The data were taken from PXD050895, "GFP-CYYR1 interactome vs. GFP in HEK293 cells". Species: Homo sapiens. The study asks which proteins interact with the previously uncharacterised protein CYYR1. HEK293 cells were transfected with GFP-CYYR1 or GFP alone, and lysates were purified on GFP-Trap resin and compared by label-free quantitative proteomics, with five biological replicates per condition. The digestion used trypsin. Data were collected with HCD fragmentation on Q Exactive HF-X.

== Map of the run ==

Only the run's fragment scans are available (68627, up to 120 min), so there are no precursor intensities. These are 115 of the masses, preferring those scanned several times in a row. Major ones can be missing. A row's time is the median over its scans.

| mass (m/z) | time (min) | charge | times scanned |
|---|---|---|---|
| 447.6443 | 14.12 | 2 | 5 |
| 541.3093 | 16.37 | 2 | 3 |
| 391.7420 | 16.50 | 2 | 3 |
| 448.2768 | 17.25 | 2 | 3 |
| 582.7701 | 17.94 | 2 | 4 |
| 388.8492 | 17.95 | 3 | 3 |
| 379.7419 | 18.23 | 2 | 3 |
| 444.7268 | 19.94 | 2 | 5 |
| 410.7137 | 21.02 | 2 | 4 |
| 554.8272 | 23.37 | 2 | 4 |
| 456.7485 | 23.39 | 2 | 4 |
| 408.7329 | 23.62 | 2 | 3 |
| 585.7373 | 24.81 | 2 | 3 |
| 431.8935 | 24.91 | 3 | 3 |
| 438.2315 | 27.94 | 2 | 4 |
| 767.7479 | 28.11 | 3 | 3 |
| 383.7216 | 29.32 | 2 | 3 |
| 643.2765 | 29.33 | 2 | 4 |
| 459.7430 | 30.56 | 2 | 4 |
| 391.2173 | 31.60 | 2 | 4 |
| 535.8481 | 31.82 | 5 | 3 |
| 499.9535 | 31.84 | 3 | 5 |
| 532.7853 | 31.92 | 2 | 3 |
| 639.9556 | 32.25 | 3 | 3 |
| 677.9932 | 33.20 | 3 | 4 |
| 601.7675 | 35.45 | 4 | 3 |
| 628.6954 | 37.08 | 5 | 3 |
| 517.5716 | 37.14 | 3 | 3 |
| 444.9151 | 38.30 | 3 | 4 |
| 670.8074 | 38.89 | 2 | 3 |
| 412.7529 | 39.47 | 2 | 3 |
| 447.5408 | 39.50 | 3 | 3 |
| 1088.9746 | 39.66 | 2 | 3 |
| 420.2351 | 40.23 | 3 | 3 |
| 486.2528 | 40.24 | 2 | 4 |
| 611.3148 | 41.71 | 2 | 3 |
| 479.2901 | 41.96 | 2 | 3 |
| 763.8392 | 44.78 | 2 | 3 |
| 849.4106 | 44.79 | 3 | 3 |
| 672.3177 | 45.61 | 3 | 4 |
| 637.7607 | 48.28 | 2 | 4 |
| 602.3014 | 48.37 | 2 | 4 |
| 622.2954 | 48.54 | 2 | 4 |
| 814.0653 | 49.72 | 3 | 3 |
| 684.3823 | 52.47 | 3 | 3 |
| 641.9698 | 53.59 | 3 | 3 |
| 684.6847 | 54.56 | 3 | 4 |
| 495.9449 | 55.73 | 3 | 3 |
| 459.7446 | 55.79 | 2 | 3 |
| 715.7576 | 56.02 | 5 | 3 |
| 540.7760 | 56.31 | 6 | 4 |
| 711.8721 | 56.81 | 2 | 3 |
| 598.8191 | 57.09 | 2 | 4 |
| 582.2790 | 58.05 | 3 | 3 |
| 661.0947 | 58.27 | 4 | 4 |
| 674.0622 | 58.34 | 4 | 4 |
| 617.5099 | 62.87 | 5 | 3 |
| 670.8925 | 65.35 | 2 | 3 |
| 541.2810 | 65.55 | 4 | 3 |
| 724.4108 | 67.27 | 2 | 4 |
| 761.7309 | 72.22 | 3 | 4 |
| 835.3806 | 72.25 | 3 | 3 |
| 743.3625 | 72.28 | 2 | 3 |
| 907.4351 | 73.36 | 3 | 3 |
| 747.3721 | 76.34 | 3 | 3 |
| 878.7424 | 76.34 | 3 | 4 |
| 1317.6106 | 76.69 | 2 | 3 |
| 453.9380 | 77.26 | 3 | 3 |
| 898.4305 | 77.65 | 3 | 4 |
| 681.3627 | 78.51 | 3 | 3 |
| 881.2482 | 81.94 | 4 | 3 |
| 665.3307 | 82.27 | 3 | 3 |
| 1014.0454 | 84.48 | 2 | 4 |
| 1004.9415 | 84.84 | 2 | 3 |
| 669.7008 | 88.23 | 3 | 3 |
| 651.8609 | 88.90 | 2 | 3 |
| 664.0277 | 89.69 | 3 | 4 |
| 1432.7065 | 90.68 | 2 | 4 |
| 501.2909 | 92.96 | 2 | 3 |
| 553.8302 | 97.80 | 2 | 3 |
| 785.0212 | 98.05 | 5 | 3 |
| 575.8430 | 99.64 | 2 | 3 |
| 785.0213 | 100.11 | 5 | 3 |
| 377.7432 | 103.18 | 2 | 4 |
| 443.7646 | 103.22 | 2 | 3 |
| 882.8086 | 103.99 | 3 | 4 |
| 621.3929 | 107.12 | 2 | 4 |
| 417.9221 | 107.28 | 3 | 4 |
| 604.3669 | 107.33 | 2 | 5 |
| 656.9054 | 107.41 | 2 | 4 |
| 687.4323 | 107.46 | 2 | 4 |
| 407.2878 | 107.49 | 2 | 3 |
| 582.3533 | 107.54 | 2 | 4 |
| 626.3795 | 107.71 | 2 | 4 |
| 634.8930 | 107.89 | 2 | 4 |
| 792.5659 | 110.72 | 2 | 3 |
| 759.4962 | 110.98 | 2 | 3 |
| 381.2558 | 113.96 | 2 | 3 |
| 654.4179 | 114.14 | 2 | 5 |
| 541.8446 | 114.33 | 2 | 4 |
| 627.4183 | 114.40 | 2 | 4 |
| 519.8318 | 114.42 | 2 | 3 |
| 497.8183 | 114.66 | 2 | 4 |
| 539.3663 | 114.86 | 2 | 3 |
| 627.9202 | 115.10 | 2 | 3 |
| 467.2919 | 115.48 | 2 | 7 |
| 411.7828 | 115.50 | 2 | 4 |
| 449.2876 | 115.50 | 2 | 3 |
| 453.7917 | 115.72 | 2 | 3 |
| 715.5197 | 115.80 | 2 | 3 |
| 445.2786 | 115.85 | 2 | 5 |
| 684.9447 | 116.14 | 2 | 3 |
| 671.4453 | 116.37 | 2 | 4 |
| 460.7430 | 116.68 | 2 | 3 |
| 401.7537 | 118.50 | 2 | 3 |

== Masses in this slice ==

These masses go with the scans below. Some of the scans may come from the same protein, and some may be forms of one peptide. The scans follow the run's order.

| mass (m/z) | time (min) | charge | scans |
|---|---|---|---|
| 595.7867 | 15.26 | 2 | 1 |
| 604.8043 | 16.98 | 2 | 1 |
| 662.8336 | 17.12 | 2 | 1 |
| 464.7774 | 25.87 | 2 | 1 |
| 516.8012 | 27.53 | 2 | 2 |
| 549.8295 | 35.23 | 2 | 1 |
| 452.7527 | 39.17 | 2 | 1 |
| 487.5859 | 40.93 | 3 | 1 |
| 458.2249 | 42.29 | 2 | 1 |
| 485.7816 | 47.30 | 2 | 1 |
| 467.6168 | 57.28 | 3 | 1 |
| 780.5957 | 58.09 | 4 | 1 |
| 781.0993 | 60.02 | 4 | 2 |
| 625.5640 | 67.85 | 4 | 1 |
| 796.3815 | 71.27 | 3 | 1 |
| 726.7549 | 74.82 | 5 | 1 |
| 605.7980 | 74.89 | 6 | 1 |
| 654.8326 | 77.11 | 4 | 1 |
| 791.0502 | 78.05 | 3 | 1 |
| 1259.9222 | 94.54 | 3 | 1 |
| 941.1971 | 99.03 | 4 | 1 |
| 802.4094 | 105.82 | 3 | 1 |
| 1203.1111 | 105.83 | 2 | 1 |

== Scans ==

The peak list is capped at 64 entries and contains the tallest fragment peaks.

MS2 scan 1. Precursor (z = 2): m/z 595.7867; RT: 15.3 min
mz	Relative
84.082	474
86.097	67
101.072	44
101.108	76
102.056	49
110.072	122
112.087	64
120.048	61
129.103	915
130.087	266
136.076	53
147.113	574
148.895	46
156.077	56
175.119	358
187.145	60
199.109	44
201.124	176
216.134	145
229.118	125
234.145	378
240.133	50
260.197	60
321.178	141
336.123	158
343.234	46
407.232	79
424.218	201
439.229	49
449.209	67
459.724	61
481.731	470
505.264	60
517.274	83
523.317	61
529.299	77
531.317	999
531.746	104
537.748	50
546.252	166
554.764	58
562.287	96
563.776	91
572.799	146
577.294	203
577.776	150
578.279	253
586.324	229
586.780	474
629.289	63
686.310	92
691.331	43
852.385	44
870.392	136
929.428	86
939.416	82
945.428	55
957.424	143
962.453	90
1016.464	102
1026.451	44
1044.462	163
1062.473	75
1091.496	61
Annotated peaks: 129.103 -> y1-H2O; 147.113 -> y1; 84.082 -> imm(K-NH3); 586.780 -> parent-H2O++; 481.731 -> y9++; 234.145 -> y2; 130.087 -> y1-NH3; 424.218 -> y8++; 201.124 -> a2; 546.252 -> y10++; 1044.462 -> b10; 216.134 -> y2-H2O; 957.424 -> b9; 321.178 -> y3; 870.392 -> b8; 229.118 -> b2; 1016.464 -> a10; 562.287 -> y6; 686.310 -> b6; 962.453 -> y9; 929.428 -> a9; 939.416 -> b9-H2O; 101.108 -> imm(K); 112.087 -> imm(R-NH3); 629.289 -> b5; 1091.496 -> y10; 505.264 -> y5; 945.428 -> y9-NH3; 102.056 -> imm(E); 852.385 -> b8-H2O; 1026.451 -> b10-H2O; 691.331 -> y7
Match: VEDREGPSSSK, high

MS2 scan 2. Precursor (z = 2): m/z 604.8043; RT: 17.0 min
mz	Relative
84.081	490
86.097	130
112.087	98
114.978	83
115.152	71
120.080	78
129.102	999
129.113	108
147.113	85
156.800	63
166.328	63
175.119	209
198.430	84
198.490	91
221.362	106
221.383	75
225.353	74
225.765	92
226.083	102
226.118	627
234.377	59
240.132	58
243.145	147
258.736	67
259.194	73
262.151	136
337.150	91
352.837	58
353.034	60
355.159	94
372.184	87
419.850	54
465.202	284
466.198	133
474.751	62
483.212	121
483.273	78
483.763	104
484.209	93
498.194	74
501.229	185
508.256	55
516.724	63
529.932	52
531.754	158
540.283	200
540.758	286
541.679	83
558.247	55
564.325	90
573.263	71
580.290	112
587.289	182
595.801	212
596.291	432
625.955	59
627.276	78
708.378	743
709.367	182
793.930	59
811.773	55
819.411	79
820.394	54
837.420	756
Annotated peaks: 129.102 -> y1-H2O; 837.420 -> y8; 708.378 -> y7; 84.081 -> imm(K-NH3); 596.291 -> parent-NH3++; 595.801 -> parent-H2O++; 540.283 -> y10++; 501.229 -> b4; 531.754 -> b10++; 129.113 -> imm(R); 226.083 -> b2-H2O; 112.087 -> imm(R-NH3); 355.159 -> b3-NH3; 564.325 -> y5; 372.184 -> b3; 147.113 -> y1; 819.411 -> y8-H2O; 120.080 -> imm(F); 627.276 -> b6-H2O; 474.751 -> y9-NH3++; 558.247 -> b5; 820.394 -> y8-NH3
Match: [Acetyl]-SNKEGSGGFRK, high

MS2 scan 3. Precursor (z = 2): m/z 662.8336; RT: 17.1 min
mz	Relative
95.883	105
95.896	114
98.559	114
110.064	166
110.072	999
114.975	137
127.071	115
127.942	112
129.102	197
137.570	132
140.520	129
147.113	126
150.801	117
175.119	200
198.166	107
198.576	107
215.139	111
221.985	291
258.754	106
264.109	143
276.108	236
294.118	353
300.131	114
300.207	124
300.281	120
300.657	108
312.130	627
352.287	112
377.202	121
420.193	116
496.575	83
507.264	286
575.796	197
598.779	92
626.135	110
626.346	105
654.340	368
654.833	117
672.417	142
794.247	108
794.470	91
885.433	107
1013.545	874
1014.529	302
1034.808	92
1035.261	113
Annotated peaks: 110.072 -> imm(H); 1013.545 -> y9; 312.130 -> b3; 294.118 -> b3-H2O; 507.264 -> y9++; 575.796 -> y10++; 129.102 -> y1-H2O; 672.417 -> y6; 147.113 -> y1
Match: SSHPEDLRAANK, medium

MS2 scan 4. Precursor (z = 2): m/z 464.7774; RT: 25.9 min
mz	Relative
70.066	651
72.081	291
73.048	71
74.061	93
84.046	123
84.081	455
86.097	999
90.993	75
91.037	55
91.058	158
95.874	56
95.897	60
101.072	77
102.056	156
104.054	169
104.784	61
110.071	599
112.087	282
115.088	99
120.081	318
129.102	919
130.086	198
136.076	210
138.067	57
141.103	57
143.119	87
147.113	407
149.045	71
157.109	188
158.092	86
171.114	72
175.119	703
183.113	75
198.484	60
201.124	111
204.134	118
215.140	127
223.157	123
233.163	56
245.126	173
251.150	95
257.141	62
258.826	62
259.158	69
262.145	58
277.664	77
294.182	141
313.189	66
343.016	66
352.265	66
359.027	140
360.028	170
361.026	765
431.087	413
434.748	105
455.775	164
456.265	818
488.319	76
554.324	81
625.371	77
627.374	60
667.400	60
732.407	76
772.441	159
Annotated peaks: 86.097 -> imm(L/I); 456.265 -> parent-NH3++; 175.119 -> y1; 110.071 -> imm(H); 120.081 -> imm(F); 112.087 -> imm(R-NH3); 157.109 -> y1-H2O; 245.126 -> y2-NH3; 455.775 -> parent-H2O++; 772.441 -> y6; 158.092 -> y1-NH3; 554.324 -> b4; 277.664 -> b4++; 625.371 -> y5; 488.319 -> y4; 313.189 -> y5++; 667.400 -> b5
Match: RFHLLSR, high

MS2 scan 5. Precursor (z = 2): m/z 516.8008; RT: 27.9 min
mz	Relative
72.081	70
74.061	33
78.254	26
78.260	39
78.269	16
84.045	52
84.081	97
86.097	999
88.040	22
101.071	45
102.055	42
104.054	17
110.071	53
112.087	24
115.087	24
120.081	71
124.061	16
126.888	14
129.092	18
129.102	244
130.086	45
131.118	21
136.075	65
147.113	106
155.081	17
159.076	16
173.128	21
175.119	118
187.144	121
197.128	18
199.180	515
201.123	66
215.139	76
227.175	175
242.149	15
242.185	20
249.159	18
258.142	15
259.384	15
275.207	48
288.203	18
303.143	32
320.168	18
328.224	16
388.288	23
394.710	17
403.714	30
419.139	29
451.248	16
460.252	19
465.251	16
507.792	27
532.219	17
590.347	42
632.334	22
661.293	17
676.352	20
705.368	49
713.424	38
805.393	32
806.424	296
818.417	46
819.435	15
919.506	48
Annotated peaks: 86.097 -> imm(L/I); 199.180 -> a2; 806.424 -> y7; 129.102 -> y1-H2O; 227.175 -> b2; 187.144 -> LT-CO internal; 147.113 -> y1; 84.081 -> imm(K-NH3); 215.139 -> LT internal; 705.368 -> y6; 919.506 -> y8; 275.207 -> y2; 130.086 -> y1-NH3; 590.347 -> y5; 74.061 -> imm(T); 403.714 -> y7++; 419.139 -> TDSD internal; 507.792 -> parent-H2O++; 388.288 -> y3; 88.040 -> imm(D); 242.185 -> LK internal; 460.252 -> y8++; 197.128 -> LT-H2O internal; 394.710 -> y7-H2O++; 328.224 -> b3; 451.248 -> y8-H2O++
Match: LLTDSDLKK, high

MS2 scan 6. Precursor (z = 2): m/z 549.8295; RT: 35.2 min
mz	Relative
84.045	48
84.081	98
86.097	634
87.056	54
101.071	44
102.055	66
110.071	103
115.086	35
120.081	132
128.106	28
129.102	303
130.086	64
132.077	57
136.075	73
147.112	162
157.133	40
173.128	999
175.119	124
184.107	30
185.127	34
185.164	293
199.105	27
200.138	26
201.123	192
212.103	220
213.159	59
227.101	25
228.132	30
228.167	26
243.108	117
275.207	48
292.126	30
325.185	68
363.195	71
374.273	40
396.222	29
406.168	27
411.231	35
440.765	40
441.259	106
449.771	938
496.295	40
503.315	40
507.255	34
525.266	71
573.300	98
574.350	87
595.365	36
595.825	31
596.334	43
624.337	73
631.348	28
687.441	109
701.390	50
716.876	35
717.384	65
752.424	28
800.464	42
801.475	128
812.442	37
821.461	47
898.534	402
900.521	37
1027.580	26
Annotated peaks: 173.128 -> a2; 449.771 -> y8++; 86.097 -> imm(L/I); 898.534 -> y8; 129.102 -> y1-H2O; 212.103 -> PN internal; 201.123 -> b2; 147.112 -> y1; 801.475 -> y7; 687.441 -> y6; 441.259 -> y8-NH3++; 84.081 -> imm(K-NH3); 574.350 -> y5; 624.337 -> PNLAEV internal; 525.266 -> PNLAE internal; 325.185 -> IPN internal; 102.055 -> imm(E); 130.086 -> y1-NH3; 87.056 -> imm(N); 84.045 -> imm(E-H2O); 275.207 -> y2; 596.334 -> b6; 440.765 -> y8-H2O++; 503.315 -> y4; 157.133 -> LA-CO internal; 374.273 -> y3; 185.127 -> LA internal; 228.132 -> NL internal; 184.107 -> PN-CO internal; 396.222 -> PNLA internal; 200.138 -> NL-CO internal
Match: SIPNLAEVKK, high

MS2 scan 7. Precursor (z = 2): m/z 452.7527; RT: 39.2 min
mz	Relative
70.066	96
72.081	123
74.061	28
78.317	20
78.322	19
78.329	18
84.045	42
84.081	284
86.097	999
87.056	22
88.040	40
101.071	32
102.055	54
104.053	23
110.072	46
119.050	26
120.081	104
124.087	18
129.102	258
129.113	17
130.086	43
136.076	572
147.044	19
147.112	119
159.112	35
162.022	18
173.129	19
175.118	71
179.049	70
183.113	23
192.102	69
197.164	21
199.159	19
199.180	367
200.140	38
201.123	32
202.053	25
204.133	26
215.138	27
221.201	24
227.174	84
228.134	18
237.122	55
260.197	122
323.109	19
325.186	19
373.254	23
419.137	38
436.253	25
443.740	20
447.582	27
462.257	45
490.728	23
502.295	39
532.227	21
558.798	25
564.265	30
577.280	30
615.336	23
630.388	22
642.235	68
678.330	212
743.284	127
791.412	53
Relative to scan 5, the neutral mass is about 128.10 Da lighter. Shared peaks include that scan's b2 and y1. Shifted by that mass: scan 5's y3 to 260.197 (y2 here), y5 to 462.257 (y4 here), y6 to 577.280 (y5 here), y7 to 678.330 (y6 here), y8 to 791.412 (y7 here).
Annotated peaks: 86.097 -> imm(L/I); 199.180 -> a2; 84.081 -> imm(K-NH3); 129.102 -> y1-H2O; 678.330 -> y6; 260.197 -> y2; 147.112 -> y1; 227.174 -> b2; 791.412 -> y7; 462.257 -> y4; 130.086 -> y1-NH3; 88.040 -> imm(D); 419.137 -> TDSD internal; 577.280 -> y5; 74.061 -> imm(T); 215.138 -> LT internal
Match: LLTDSDLK, high

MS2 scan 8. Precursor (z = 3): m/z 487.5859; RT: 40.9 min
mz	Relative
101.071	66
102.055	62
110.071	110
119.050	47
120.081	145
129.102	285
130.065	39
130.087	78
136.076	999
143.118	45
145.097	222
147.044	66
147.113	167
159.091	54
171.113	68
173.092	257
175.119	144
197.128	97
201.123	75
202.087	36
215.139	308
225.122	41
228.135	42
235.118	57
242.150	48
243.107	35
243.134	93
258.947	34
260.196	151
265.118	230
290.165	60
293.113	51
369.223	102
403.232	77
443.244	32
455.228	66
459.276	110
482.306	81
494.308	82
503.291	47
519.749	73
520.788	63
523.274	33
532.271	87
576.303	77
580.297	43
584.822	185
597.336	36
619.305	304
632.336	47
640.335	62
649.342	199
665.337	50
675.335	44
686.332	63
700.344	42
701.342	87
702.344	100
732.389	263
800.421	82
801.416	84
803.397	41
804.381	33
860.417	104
Annotated peaks: 136.076 -> imm(Y); 129.102 -> y1-H2O; 265.118 -> a2; 649.342 -> y10++; 584.822 -> y9++; 147.113 -> y1; 260.196 -> y2; 120.081 -> imm(F); 110.071 -> imm(H); 494.308 -> y4; 130.087 -> y1-NH3; 576.303 -> y9-NH3++; 101.071 -> imm(Q); 520.788 -> y8++; 640.335 -> y10-H2O++; 102.055 -> imm(E); 159.091 -> imm(W); 293.113 -> b2
Match: YEQGRFWPHLK, high
Likely interfering peptide: TAVCDIPPR, charge 2, m/z 486.25; its peaks: 173.092 -> b2; 175.119 -> y1; 369.223 -> y3; 482.306 -> y4; 597.336 -> y5; 700.344 -> y6

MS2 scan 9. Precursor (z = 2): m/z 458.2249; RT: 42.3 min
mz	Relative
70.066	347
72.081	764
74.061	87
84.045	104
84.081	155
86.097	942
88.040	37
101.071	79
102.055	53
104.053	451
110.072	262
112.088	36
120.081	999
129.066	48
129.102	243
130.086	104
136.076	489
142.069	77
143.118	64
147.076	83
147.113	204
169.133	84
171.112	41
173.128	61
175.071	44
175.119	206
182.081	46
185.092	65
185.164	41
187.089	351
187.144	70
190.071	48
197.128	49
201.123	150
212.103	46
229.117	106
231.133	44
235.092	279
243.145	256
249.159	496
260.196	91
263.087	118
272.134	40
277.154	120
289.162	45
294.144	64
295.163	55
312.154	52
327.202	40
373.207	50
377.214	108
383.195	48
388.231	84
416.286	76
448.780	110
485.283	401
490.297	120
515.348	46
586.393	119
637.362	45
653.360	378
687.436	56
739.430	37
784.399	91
Annotated peaks: 86.097 -> imm(L/I); 136.076 -> imm(Y); 104.053 -> imm(M); 653.360 -> y5; 235.092 -> a2; 175.119 -> y1; 490.297 -> y4; 263.087 -> b2; 377.214 -> y3; 784.399 -> y6; 74.061 -> imm(T); 112.088 -> imm(R-NH3)
Match: MMYLTTR, high

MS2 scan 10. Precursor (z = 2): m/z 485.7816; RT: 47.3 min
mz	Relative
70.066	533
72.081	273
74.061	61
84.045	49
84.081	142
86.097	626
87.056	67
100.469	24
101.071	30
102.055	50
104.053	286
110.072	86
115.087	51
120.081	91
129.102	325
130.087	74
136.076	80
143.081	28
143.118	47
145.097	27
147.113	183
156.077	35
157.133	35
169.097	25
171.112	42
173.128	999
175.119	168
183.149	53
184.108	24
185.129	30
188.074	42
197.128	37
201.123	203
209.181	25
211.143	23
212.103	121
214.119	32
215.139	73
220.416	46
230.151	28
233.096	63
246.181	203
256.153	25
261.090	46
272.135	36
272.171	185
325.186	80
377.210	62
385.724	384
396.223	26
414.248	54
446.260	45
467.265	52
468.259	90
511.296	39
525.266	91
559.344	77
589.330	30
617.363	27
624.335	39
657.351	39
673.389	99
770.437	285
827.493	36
Against scan 6, the neutral mass is about 128.10 Da lighter. The peaks in common include that scan's b2 and y1. Moved by the same mass: that scan's y3 to 246.181 (y2 here), y5 to 446.260 (y4 here), y6 to 559.344 (y5 here), y7 to 673.389 (y6 here), y8 to 770.437 (y7 here).
Annotated peaks: 173.128 -> a2; 86.097 -> imm(L/I); 70.066 -> imm(P); 385.724 -> y7++; 129.102 -> y1-H2O; 770.437 -> y7; 72.081 -> imm(V); 201.123 -> b2; 246.181 -> y2; 147.113 -> y1; 84.081 -> imm(K-NH3); 212.103 -> PN internal; 673.389 -> y6; 525.266 -> PNLAE internal; 325.186 -> IPN internal; 559.344 -> y5; 130.087 -> y1-NH3; 87.056 -> imm(N); 377.210 -> y7-NH3++; 183.149 -> IP-CO internal; 102.055 -> imm(E); 84.045 -> imm(E-H2O); 446.260 -> y4; 624.335 -> PNLAEV internal; 157.133 -> LA-CO internal; 185.129 -> LA internal; 396.223 -> PNLA internal; 184.108 -> PN-CO internal; 211.143 -> IP internal
Match: SIPNLAEVK, high

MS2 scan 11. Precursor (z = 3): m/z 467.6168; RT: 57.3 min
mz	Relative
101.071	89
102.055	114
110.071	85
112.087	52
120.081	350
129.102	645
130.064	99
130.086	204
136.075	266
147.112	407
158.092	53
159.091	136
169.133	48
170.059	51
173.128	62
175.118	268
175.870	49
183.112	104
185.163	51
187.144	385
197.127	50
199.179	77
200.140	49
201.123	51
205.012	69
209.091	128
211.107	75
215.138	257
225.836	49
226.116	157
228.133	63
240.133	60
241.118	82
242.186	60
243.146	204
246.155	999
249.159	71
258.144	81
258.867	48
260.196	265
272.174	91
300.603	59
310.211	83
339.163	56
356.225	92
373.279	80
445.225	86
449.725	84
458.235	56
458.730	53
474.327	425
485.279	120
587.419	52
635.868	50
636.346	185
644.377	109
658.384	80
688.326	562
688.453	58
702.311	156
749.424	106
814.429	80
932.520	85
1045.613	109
Annotated peaks: 129.102 -> y1-H2O; 474.327 -> y4; 147.112 -> y1; 187.144 -> y3++; 260.196 -> y2; 130.086 -> y1-NH3; 102.055 -> imm(E); 644.377 -> y11++; 1045.613 -> y9; 356.225 -> b3; 932.520 -> y8; 814.429 -> b7; 373.279 -> y3; 211.107 -> b2-NH3; 228.133 -> b2; 242.186 -> y2-H2O; 688.453 -> y6; 635.868 -> y11-NH3++; 200.140 -> a2
Match: LNKLEDTITLIK, high

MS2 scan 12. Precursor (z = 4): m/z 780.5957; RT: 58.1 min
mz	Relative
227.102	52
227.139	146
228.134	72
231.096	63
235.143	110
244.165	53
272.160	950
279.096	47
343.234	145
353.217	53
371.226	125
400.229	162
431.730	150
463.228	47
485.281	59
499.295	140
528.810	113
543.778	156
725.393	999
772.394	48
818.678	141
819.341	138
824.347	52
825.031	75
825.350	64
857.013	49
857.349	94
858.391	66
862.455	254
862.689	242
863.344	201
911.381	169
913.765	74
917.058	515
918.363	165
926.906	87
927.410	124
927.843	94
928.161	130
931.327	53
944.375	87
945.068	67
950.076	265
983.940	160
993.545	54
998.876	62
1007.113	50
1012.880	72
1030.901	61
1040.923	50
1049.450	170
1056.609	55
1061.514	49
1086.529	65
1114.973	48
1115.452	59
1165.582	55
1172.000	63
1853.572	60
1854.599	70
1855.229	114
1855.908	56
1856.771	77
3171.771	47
Annotated peaks: 725.393 -> y6; 272.160 -> b3; 917.058 -> y22+++; 950.076 -> y23+++; 862.455 -> y7; 862.689 -> y21+++; 1049.450 -> y17++; 400.229 -> y3; 983.940 -> y16++; 543.778 -> y9++; 431.730 -> y7++; 343.234 -> a4; 499.295 -> y4; 371.226 -> b4; 927.410 -> y15++ isotope; 926.906 -> y15++; 228.134 -> NL internal; 858.391 -> y14++; 1086.529 -> y9; 1172.000 -> y19++; 353.217 -> b4-H2O; 244.165 -> a3; 227.102 -> PE internal; 824.347 -> y20+++; 1114.973 -> y18++; 279.096 -> YD internal; 463.228 -> HPEV internal
Match: TGLVYDQNMMNHCNLW[Oxidation]D[Dehydrated]SHHPEVPQR, medium; or TGLVYDQNMM[Oxidation]NHCNLWD[Dehydrated]SHHPEVPQR, very low
The peaks do not settle the modification site.

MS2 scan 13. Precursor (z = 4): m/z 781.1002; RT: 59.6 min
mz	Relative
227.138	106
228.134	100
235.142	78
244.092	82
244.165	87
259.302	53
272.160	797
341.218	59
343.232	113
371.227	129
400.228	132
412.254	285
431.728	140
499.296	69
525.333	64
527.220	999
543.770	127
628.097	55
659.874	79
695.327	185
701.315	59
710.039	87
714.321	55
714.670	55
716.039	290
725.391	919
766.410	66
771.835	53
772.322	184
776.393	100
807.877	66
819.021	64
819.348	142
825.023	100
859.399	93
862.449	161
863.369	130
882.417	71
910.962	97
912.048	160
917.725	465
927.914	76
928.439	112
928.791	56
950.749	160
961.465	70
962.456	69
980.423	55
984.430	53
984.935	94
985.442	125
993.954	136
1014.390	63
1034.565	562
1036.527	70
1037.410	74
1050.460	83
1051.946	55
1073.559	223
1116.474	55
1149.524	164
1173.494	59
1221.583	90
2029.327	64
Annotated peaks: 725.391 -> y6; 272.160 -> b3; 917.725 -> y22+++; 862.449 -> y7; 950.749 -> y23+++; 431.728 -> y7++; 400.228 -> y3; 863.369 -> y21+++; 371.227 -> b4; 543.770 -> y9++; 985.442 -> y16++ isotope; 343.232 -> a4; 825.023 -> y20+++; 984.935 -> y16++; 859.399 -> y14++; 244.165 -> a3; 1050.460 -> y17++; 927.914 -> y15++; 499.296 -> y4; 807.877 -> y13++
Match: TGLVYDQNMMNHCNLWDSHHPEVPQR, high

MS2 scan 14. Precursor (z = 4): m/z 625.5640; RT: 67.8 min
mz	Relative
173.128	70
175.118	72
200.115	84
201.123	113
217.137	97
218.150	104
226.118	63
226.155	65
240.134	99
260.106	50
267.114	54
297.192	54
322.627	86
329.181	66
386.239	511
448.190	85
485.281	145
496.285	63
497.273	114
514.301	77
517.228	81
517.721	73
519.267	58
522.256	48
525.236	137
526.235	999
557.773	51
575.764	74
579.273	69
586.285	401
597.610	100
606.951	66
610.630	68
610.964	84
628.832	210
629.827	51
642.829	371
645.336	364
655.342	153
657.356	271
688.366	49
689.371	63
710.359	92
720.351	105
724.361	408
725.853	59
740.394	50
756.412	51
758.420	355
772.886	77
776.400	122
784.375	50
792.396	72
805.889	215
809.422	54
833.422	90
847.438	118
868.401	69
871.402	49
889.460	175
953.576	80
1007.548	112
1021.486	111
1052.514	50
Annotated peaks: 386.239 -> y4; 724.361 -> b14++; 586.285 -> b12++; 642.829 -> b13++; 645.336 -> y6; 758.420 -> y7; 805.889 -> b15++; 889.460 -> y8; 497.273 -> y5-NH3; 201.123 -> y2-NH3; 720.351 -> y13-NH3++; 218.150 -> y2; 240.134 -> b2-NH3; 514.301 -> y5; 226.118 -> QP internal; 557.773 -> b11++; 260.106 -> MQ internal; 1052.514 -> y9; 871.402 -> b16++; 522.256 -> b10++
Match: KQYVGAAHGMAGIYYMLMQPAAK, high

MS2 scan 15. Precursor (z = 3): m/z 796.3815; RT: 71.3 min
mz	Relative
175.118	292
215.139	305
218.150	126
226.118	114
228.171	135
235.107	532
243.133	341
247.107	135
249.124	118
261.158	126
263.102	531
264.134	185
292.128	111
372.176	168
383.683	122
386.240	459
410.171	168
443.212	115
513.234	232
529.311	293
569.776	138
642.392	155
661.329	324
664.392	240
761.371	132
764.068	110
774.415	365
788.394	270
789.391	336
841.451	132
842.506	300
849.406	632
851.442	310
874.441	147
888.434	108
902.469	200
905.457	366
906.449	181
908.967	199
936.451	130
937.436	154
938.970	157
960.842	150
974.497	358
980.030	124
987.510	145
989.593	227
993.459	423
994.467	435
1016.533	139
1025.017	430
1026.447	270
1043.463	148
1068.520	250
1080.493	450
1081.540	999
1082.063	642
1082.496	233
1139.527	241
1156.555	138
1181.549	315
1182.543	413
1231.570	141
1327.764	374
Annotated peaks: 386.240 -> y4; 905.457 -> y8; 774.415 -> y7; 661.329 -> y6; 1026.447 -> b11-NH3; 1068.520 -> y9; 1139.527 -> b12-NH3; 513.234 -> b11-H2O++; 264.134 -> a2; 937.436 -> b17++; 1043.463 -> b11; 1231.570 -> y10; 569.776 -> b12-H2O++; 1156.555 -> b12; 218.150 -> y2; 383.683 -> b8-H2O++; 292.128 -> b2; 888.434 -> y8-NH3
Match: QYVGAAHGMAGIYYMLM[Oxidation]QPAAK, fairly high

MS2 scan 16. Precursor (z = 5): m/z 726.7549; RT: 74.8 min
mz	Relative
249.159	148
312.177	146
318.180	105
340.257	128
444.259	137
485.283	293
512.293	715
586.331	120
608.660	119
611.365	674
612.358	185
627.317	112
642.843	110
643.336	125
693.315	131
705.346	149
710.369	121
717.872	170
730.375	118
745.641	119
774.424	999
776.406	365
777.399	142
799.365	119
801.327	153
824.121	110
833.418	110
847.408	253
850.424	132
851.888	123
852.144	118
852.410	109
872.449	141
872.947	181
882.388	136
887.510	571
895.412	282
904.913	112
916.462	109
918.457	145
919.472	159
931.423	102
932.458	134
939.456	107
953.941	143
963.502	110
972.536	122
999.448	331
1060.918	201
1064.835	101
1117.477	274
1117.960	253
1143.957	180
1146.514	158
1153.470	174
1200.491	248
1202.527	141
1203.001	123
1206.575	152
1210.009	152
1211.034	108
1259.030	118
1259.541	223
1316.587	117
Annotated peaks: 774.424 -> y6; 512.293 -> y4; 611.365 -> y5; 887.510 -> y7; 485.283 -> y8-NH3++; 312.177 -> y2; 444.259 -> y7++; 340.257 -> b3; 643.336 -> b11++
Match: ILIVDWDVHHGNGTQHMFEDDPSVLYVSLHR, low

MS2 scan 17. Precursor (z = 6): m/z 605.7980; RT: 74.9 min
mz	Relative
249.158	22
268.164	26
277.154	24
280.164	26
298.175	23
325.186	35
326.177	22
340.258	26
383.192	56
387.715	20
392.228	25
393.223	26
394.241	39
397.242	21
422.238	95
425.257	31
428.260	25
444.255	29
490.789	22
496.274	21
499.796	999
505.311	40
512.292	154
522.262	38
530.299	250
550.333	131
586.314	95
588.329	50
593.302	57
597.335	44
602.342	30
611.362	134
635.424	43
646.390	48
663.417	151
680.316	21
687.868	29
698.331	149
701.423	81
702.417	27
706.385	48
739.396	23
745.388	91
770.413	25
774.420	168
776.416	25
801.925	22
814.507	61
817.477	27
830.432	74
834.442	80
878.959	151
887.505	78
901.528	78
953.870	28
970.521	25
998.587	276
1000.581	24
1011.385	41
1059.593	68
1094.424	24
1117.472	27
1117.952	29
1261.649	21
Annotated peaks: 774.420 -> y6; 512.292 -> y4; 611.362 -> y5; 887.505 -> y7; 425.257 -> y3; 444.255 -> y7++; 340.258 -> b3; 387.715 -> y6++
Match: ILIVDWDVHHGNGTQHMFEDDPSVLYVSLHR, low
Likely interfering peptide: KLPPGGIPGIDLSDPKQLAEFAR, charge 4, m/z 605.59; its peaks: 393.223 -> y3; 522.262 -> y4; 550.333 -> b6; 593.302 -> y5; 663.417 -> b7; 706.385 -> y6; 834.442 -> y7; 1059.593 -> y9; 1261.649 -> y11

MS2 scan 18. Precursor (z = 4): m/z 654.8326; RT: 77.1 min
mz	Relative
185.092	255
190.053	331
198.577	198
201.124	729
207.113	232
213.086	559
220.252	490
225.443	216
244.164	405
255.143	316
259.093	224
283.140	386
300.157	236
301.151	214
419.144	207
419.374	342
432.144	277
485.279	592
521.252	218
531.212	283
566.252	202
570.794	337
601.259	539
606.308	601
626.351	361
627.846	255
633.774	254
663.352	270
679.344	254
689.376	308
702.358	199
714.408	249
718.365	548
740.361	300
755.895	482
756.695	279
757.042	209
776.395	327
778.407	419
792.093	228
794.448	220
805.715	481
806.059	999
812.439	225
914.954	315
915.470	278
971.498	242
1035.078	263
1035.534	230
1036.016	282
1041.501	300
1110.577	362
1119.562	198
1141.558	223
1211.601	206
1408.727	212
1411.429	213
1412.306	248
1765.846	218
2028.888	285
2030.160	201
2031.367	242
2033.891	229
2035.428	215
Annotated peaks: 606.308 -> y11++; 718.365 -> y20+++; 755.895 -> y14++; 283.140 -> b4-H2O; 570.794 -> y10++; 776.395 -> b23+++; 1041.501 -> y9; 740.361 -> y6; 812.439 -> y15++; 521.252 -> y9++; 301.151 -> b4; 1211.601 -> y11; 1119.562 -> b22-H2O++
Match: GGSVYPDICTISLVAVSDVNKHADR, fairly high

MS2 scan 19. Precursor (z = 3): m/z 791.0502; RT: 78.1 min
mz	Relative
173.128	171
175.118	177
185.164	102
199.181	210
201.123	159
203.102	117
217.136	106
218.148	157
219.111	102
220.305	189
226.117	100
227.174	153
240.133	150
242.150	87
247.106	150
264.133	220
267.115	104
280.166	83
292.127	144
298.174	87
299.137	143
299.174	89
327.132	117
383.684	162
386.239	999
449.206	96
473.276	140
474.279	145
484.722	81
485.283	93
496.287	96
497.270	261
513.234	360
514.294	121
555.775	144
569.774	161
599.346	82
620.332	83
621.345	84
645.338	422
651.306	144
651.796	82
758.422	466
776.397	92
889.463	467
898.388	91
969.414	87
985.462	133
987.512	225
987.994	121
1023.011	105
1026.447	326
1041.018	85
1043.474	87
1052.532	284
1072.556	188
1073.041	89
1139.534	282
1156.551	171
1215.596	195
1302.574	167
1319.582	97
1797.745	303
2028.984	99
Relative to scan 15, this peptide measures about 15.99 Da lighter. Recurring here: scan 15's b2, b11, b12, y2 and y4. Shifted by that mass: scan 15's y6 to 645.338, y7 to 758.422, y8 to 889.463, y9 to 1052.532, y10 to 1215.596.
Annotated peaks: 386.239 -> y4; 889.463 -> y8; 758.422 -> y7; 645.338 -> y6; 513.234 -> b11-H2O++; 1026.447 -> b11-NH3; 1052.532 -> y9; 1139.534 -> b12-NH3; 497.270 -> y5-NH3; 264.133 -> a2; 1215.596 -> y10; 1156.551 -> b12; 1302.574 -> b13-NH3; 383.684 -> b8-H2O++; 569.774 -> b12-H2O++; 201.123 -> y2-NH3; 218.148 -> y2; 240.133 -> PAA internal; 292.127 -> b2; 651.306 -> b13-H2O++; 299.137 -> YY-CO internal; 514.294 -> y5; 327.132 -> YY internal; 226.117 -> QP internal; 449.206 -> b9-H2O++; 898.388 -> b9-NH3; 1043.474 -> b11; 242.150 -> AGI internal; 969.414 -> b10-NH3; 651.796 -> b13-NH3++; 484.722 -> b10-H2O++
Match: QYVGAAHGMAGIYYMLMQPAAK, fairly high

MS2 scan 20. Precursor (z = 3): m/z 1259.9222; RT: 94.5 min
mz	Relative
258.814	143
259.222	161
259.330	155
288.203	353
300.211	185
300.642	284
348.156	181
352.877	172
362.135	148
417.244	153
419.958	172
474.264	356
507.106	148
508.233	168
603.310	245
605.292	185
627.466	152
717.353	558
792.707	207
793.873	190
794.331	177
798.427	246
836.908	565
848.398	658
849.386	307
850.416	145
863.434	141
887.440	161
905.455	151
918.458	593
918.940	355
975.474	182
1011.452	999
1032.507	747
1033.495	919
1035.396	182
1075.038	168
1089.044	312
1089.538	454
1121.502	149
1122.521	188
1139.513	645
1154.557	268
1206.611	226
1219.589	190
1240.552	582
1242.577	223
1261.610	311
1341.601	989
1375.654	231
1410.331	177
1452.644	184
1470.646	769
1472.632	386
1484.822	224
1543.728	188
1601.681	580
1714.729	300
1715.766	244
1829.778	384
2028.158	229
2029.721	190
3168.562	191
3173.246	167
Annotated peaks: 1011.452 -> y8; 1341.601 -> y11; 1470.646 -> y12; 1032.507 -> b17++; 848.398 -> y7; 1139.513 -> y9; 918.458 -> b15++; 1240.552 -> y10; 1601.681 -> y13; 836.908 -> b14++; 717.353 -> y6; 1089.538 -> b9-H2O; 1829.778 -> y15; 474.264 -> y4; 288.203 -> y2; 1089.044 -> b18++; 849.386 -> y14-NH3++; 1154.557 -> b19++; 603.310 -> y5; 1375.654 -> b23-NH3++; 1206.611 -> b10; 605.292 -> b5; 1452.644 -> y12-H2O; 348.156 -> b3; 417.244 -> y3; 1121.502 -> y9-H2O; 362.135 -> MET internal
Match: FAEKEELM[Oxidation]LVHSLEYIDLMETTQYMNEGELR, high

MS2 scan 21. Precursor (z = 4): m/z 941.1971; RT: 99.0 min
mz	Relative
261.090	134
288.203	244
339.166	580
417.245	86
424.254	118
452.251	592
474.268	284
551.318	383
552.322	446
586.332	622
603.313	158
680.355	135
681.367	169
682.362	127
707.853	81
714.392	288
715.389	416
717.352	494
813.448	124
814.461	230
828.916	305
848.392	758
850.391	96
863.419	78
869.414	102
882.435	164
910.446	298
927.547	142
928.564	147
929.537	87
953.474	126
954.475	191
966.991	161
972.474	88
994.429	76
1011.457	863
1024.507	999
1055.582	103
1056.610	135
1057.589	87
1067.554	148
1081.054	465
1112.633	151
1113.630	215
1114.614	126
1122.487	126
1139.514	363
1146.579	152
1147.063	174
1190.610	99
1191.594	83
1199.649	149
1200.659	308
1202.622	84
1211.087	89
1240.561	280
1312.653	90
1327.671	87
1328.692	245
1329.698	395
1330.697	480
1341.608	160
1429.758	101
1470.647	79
Compared with scan 20, the neutral mass is about 15.99 Da lighter. Recurring here: scan 20's y5, y6, y7, y8, y9, y10, y11 and y12. Shifted by that mass, divided by the ion's charge: that scan's b10 to 1190.610, b14++ to 828.916, b15++ to 910.446, b17++ to 1024.507, b18++ to 1081.054.
Annotated peaks: 1024.507 -> b17++; 1011.457 -> y8; 848.392 -> y7; 717.352 -> y6; 1081.054 -> b18++; 1139.514 -> y9; 828.916 -> b14++; 910.446 -> b15++; 474.268 -> y4; 1240.561 -> y10; 288.203 -> y2; 966.991 -> b16++; 1341.608 -> y11; 603.313 -> y5; 1146.579 -> b19++; 261.090 -> ME internal; 1122.487 -> y9-NH3; 1190.610 -> b10; 1211.087 -> b20++; 1327.671 -> b11; 417.245 -> y3; 707.853 -> b12++; 1470.647 -> y12; 994.429 -> y8-NH3
Match: FAEKEELMLVHSLEYIDLMETTQYMNEGELR, high

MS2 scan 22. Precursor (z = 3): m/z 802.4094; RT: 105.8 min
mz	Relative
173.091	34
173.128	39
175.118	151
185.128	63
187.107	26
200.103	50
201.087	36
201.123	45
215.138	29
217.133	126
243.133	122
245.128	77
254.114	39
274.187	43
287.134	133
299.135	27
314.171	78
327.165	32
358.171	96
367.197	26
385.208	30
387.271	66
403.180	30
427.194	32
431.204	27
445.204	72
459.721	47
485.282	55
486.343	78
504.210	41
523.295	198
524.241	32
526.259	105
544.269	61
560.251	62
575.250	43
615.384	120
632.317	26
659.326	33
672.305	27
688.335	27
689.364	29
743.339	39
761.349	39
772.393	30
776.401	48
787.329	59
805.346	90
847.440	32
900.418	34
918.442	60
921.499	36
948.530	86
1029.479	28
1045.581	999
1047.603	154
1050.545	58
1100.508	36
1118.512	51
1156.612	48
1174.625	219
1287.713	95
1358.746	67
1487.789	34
Annotated peaks: 1045.581 -> y8; 1174.625 -> y9; 523.295 -> y8++; 175.118 -> y1; 287.134 -> b3; 217.133 -> PF-CO internal; 243.133 -> LE internal; 615.384 -> y5; 526.259 -> b6-H2O; 358.171 -> b4; 1287.713 -> y10; 805.346 -> b9; 948.530 -> y7; 486.343 -> y4; 314.171 -> ALE internal; 245.128 -> PF internal; 445.204 -> b5; 1358.746 -> y11; 387.271 -> y3; 185.128 -> AL internal; 560.251 -> EPFW internal; 544.269 -> b6; 918.442 -> b10; 1118.512 -> b12; 200.103 -> AQ internal; 1156.612 -> y9-H2O; 274.187 -> y2; 1100.508 -> b12-H2O; 201.087 -> EA internal; 900.418 -> b10-H2O; 1487.789 -> y12; 173.091 -> EA-CO internal; 427.194 -> b5-H2O; 385.208 -> ALEA internal; 215.138 -> LE-CO internal; 431.204 -> PFW internal; 187.107 -> SV internal
Match: SAQASVSCALEALEPFWEVLVR, high

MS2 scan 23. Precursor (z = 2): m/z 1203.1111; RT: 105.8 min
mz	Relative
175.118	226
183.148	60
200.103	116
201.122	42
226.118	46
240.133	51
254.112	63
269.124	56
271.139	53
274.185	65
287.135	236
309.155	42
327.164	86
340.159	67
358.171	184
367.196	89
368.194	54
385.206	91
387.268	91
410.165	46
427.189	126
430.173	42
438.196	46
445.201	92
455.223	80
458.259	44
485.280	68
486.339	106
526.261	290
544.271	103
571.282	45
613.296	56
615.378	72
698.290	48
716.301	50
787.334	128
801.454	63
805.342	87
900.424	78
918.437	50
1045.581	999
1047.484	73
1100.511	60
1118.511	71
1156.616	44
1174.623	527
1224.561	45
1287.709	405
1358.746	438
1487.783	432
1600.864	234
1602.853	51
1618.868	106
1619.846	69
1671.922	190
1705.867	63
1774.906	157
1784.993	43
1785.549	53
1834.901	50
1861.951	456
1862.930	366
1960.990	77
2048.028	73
Same neutral mass as scan 22, in a different charge state and at about the same time. Shared peaks include that scan's y3, y4, y5, y8, y9, y10, y11 and y12.
Annotated peaks: 1045.581 -> y8; 1174.623 -> y9; 1861.951 -> y16; 1358.746 -> y11; 1487.783 -> y12; 1287.709 -> y10; 526.261 -> b6-H2O; 287.135 -> b3; 1600.864 -> y13; 175.118 -> y1; 1671.922 -> y14; 358.171 -> b4; 1774.906 -> y15; 787.334 -> b9-H2O; 427.189 -> b5-H2O; 200.103 -> AQ internal; 486.339 -> y4; 544.271 -> b6; 445.201 -> b5; 387.268 -> y3; 385.206 -> ALEA internal; 805.342 -> b9; 900.424 -> b10-H2O; 1960.990 -> y17; 1047.484 -> b11; 2048.028 -> y18; 615.378 -> y5; 1118.511 -> b12; 340.159 -> b4-H2O; 274.185 -> y2; 801.454 -> y6; 1100.511 -> b12-H2O; 613.296 -> b7-H2O; 269.124 -> b3-H2O; 271.139 -> AQA internal; 716.301 -> b8-H2O; 918.437 -> b10; 1156.616 -> y9-H2O
Match: SAQASVSCALEALEPFWEVLVR, high

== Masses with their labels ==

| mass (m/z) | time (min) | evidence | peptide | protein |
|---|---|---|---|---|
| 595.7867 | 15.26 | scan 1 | VEDREGPSSSK | HDAC6 |
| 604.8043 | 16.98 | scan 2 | [Acetyl]-SNKEGSGGFRK | TSNAX |
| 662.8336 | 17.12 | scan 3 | SSHPEDLRAANK (uncertain) | GGA1, if the peptide is right |
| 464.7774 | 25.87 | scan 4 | RFHLLSR | SRP68 |
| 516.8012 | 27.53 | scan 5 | LLTDSDLKK | PALS2 |
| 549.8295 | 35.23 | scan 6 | SIPNLAEVKK | HDAC6 |
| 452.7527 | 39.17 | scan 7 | LLTDSDLK | PALS2 |
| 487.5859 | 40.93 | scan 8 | YEQGRFWPHLK | HDAC6 |
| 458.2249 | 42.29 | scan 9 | MMYLTTR | PALS2 |
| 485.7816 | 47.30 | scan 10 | SIPNLAEVK | HDAC6 |
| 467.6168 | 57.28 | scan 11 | LNKLEDTITLIK | PRMT3 |
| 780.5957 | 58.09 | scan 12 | TGLVYDQNMMNHCNLW[Oxidation]D[Dehydrated]SHHPEVPQR (uncertain) | HDAC6, if the peptide is right |
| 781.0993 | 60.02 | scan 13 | TGLVYDQNMMNHCNLWDSHHPEVPQR | HDAC6 |
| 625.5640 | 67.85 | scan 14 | KQYVGAAHGMAGIYYMLMQPAAK | LANCL2 |
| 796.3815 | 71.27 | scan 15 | QYVGAAHGMAGIYYMLM[Oxidation]QPAAK | LANCL2 |
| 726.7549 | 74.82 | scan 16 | ILIVDWDVHHGNGTQHMFEDDPSVLYVSLHR (uncertain) | HDAC6, if the peptide is right |
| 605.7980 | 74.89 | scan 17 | ILIVDWDVHHGNGTQHMFEDDPSVLYVSLHR (uncertain) | HDAC6, if the peptide is right |
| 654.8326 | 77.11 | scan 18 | GGSVYPDICTISLVAVSDVNKHADR | PRMT3 |
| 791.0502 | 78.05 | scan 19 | QYVGAAHGMAGIYYMLMQPAAK | LANCL2 |
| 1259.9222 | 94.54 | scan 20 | FAEKEELM[Oxidation]LVHSLEYIDLMETTQYMNEGELR | HDAC6 |
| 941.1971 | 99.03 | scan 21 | FAEKEELMLVHSLEYIDLMETTQYMNEGELR | HDAC6 |
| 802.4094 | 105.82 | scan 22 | SAQASVSCALEALEPFWEVLVR | HDAC6 |
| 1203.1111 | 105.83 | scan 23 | SAQASVSCALEALEPFWEVLVR | HDAC6 |

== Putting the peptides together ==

- Scans 1, 6, 8, 10, 13, 20, 21, 22 and 23: 7 peptides of Protein deacetylase HDAC6 (HDAC6, Q9UBN7). These scans cover residues 43-52, 135-165, 278-288, 419-440, 481-506 and 839-849 of its 1215 residues. Scans 12, 16 and 17 may belong here too.
- Scans 5, 7 and 9: 3 peptides of Protein PALS2 (PALS2, Q9NZW5). These scans cover residues 309-315 and 480-488 of its 540 residues.
- Scans 11 and 18: 2 peptides of Protein arginine N-methyltransferase 3 (PRMT3, O60678). These scans cover residues 299-310 and 355-379 of its 531 residues.
- Scans 14, 15 and 19: 2 peptides of LanC-like protein 2 (LANCL2, Q9NS86). These scans cover residues 257-279 of its 450 residues.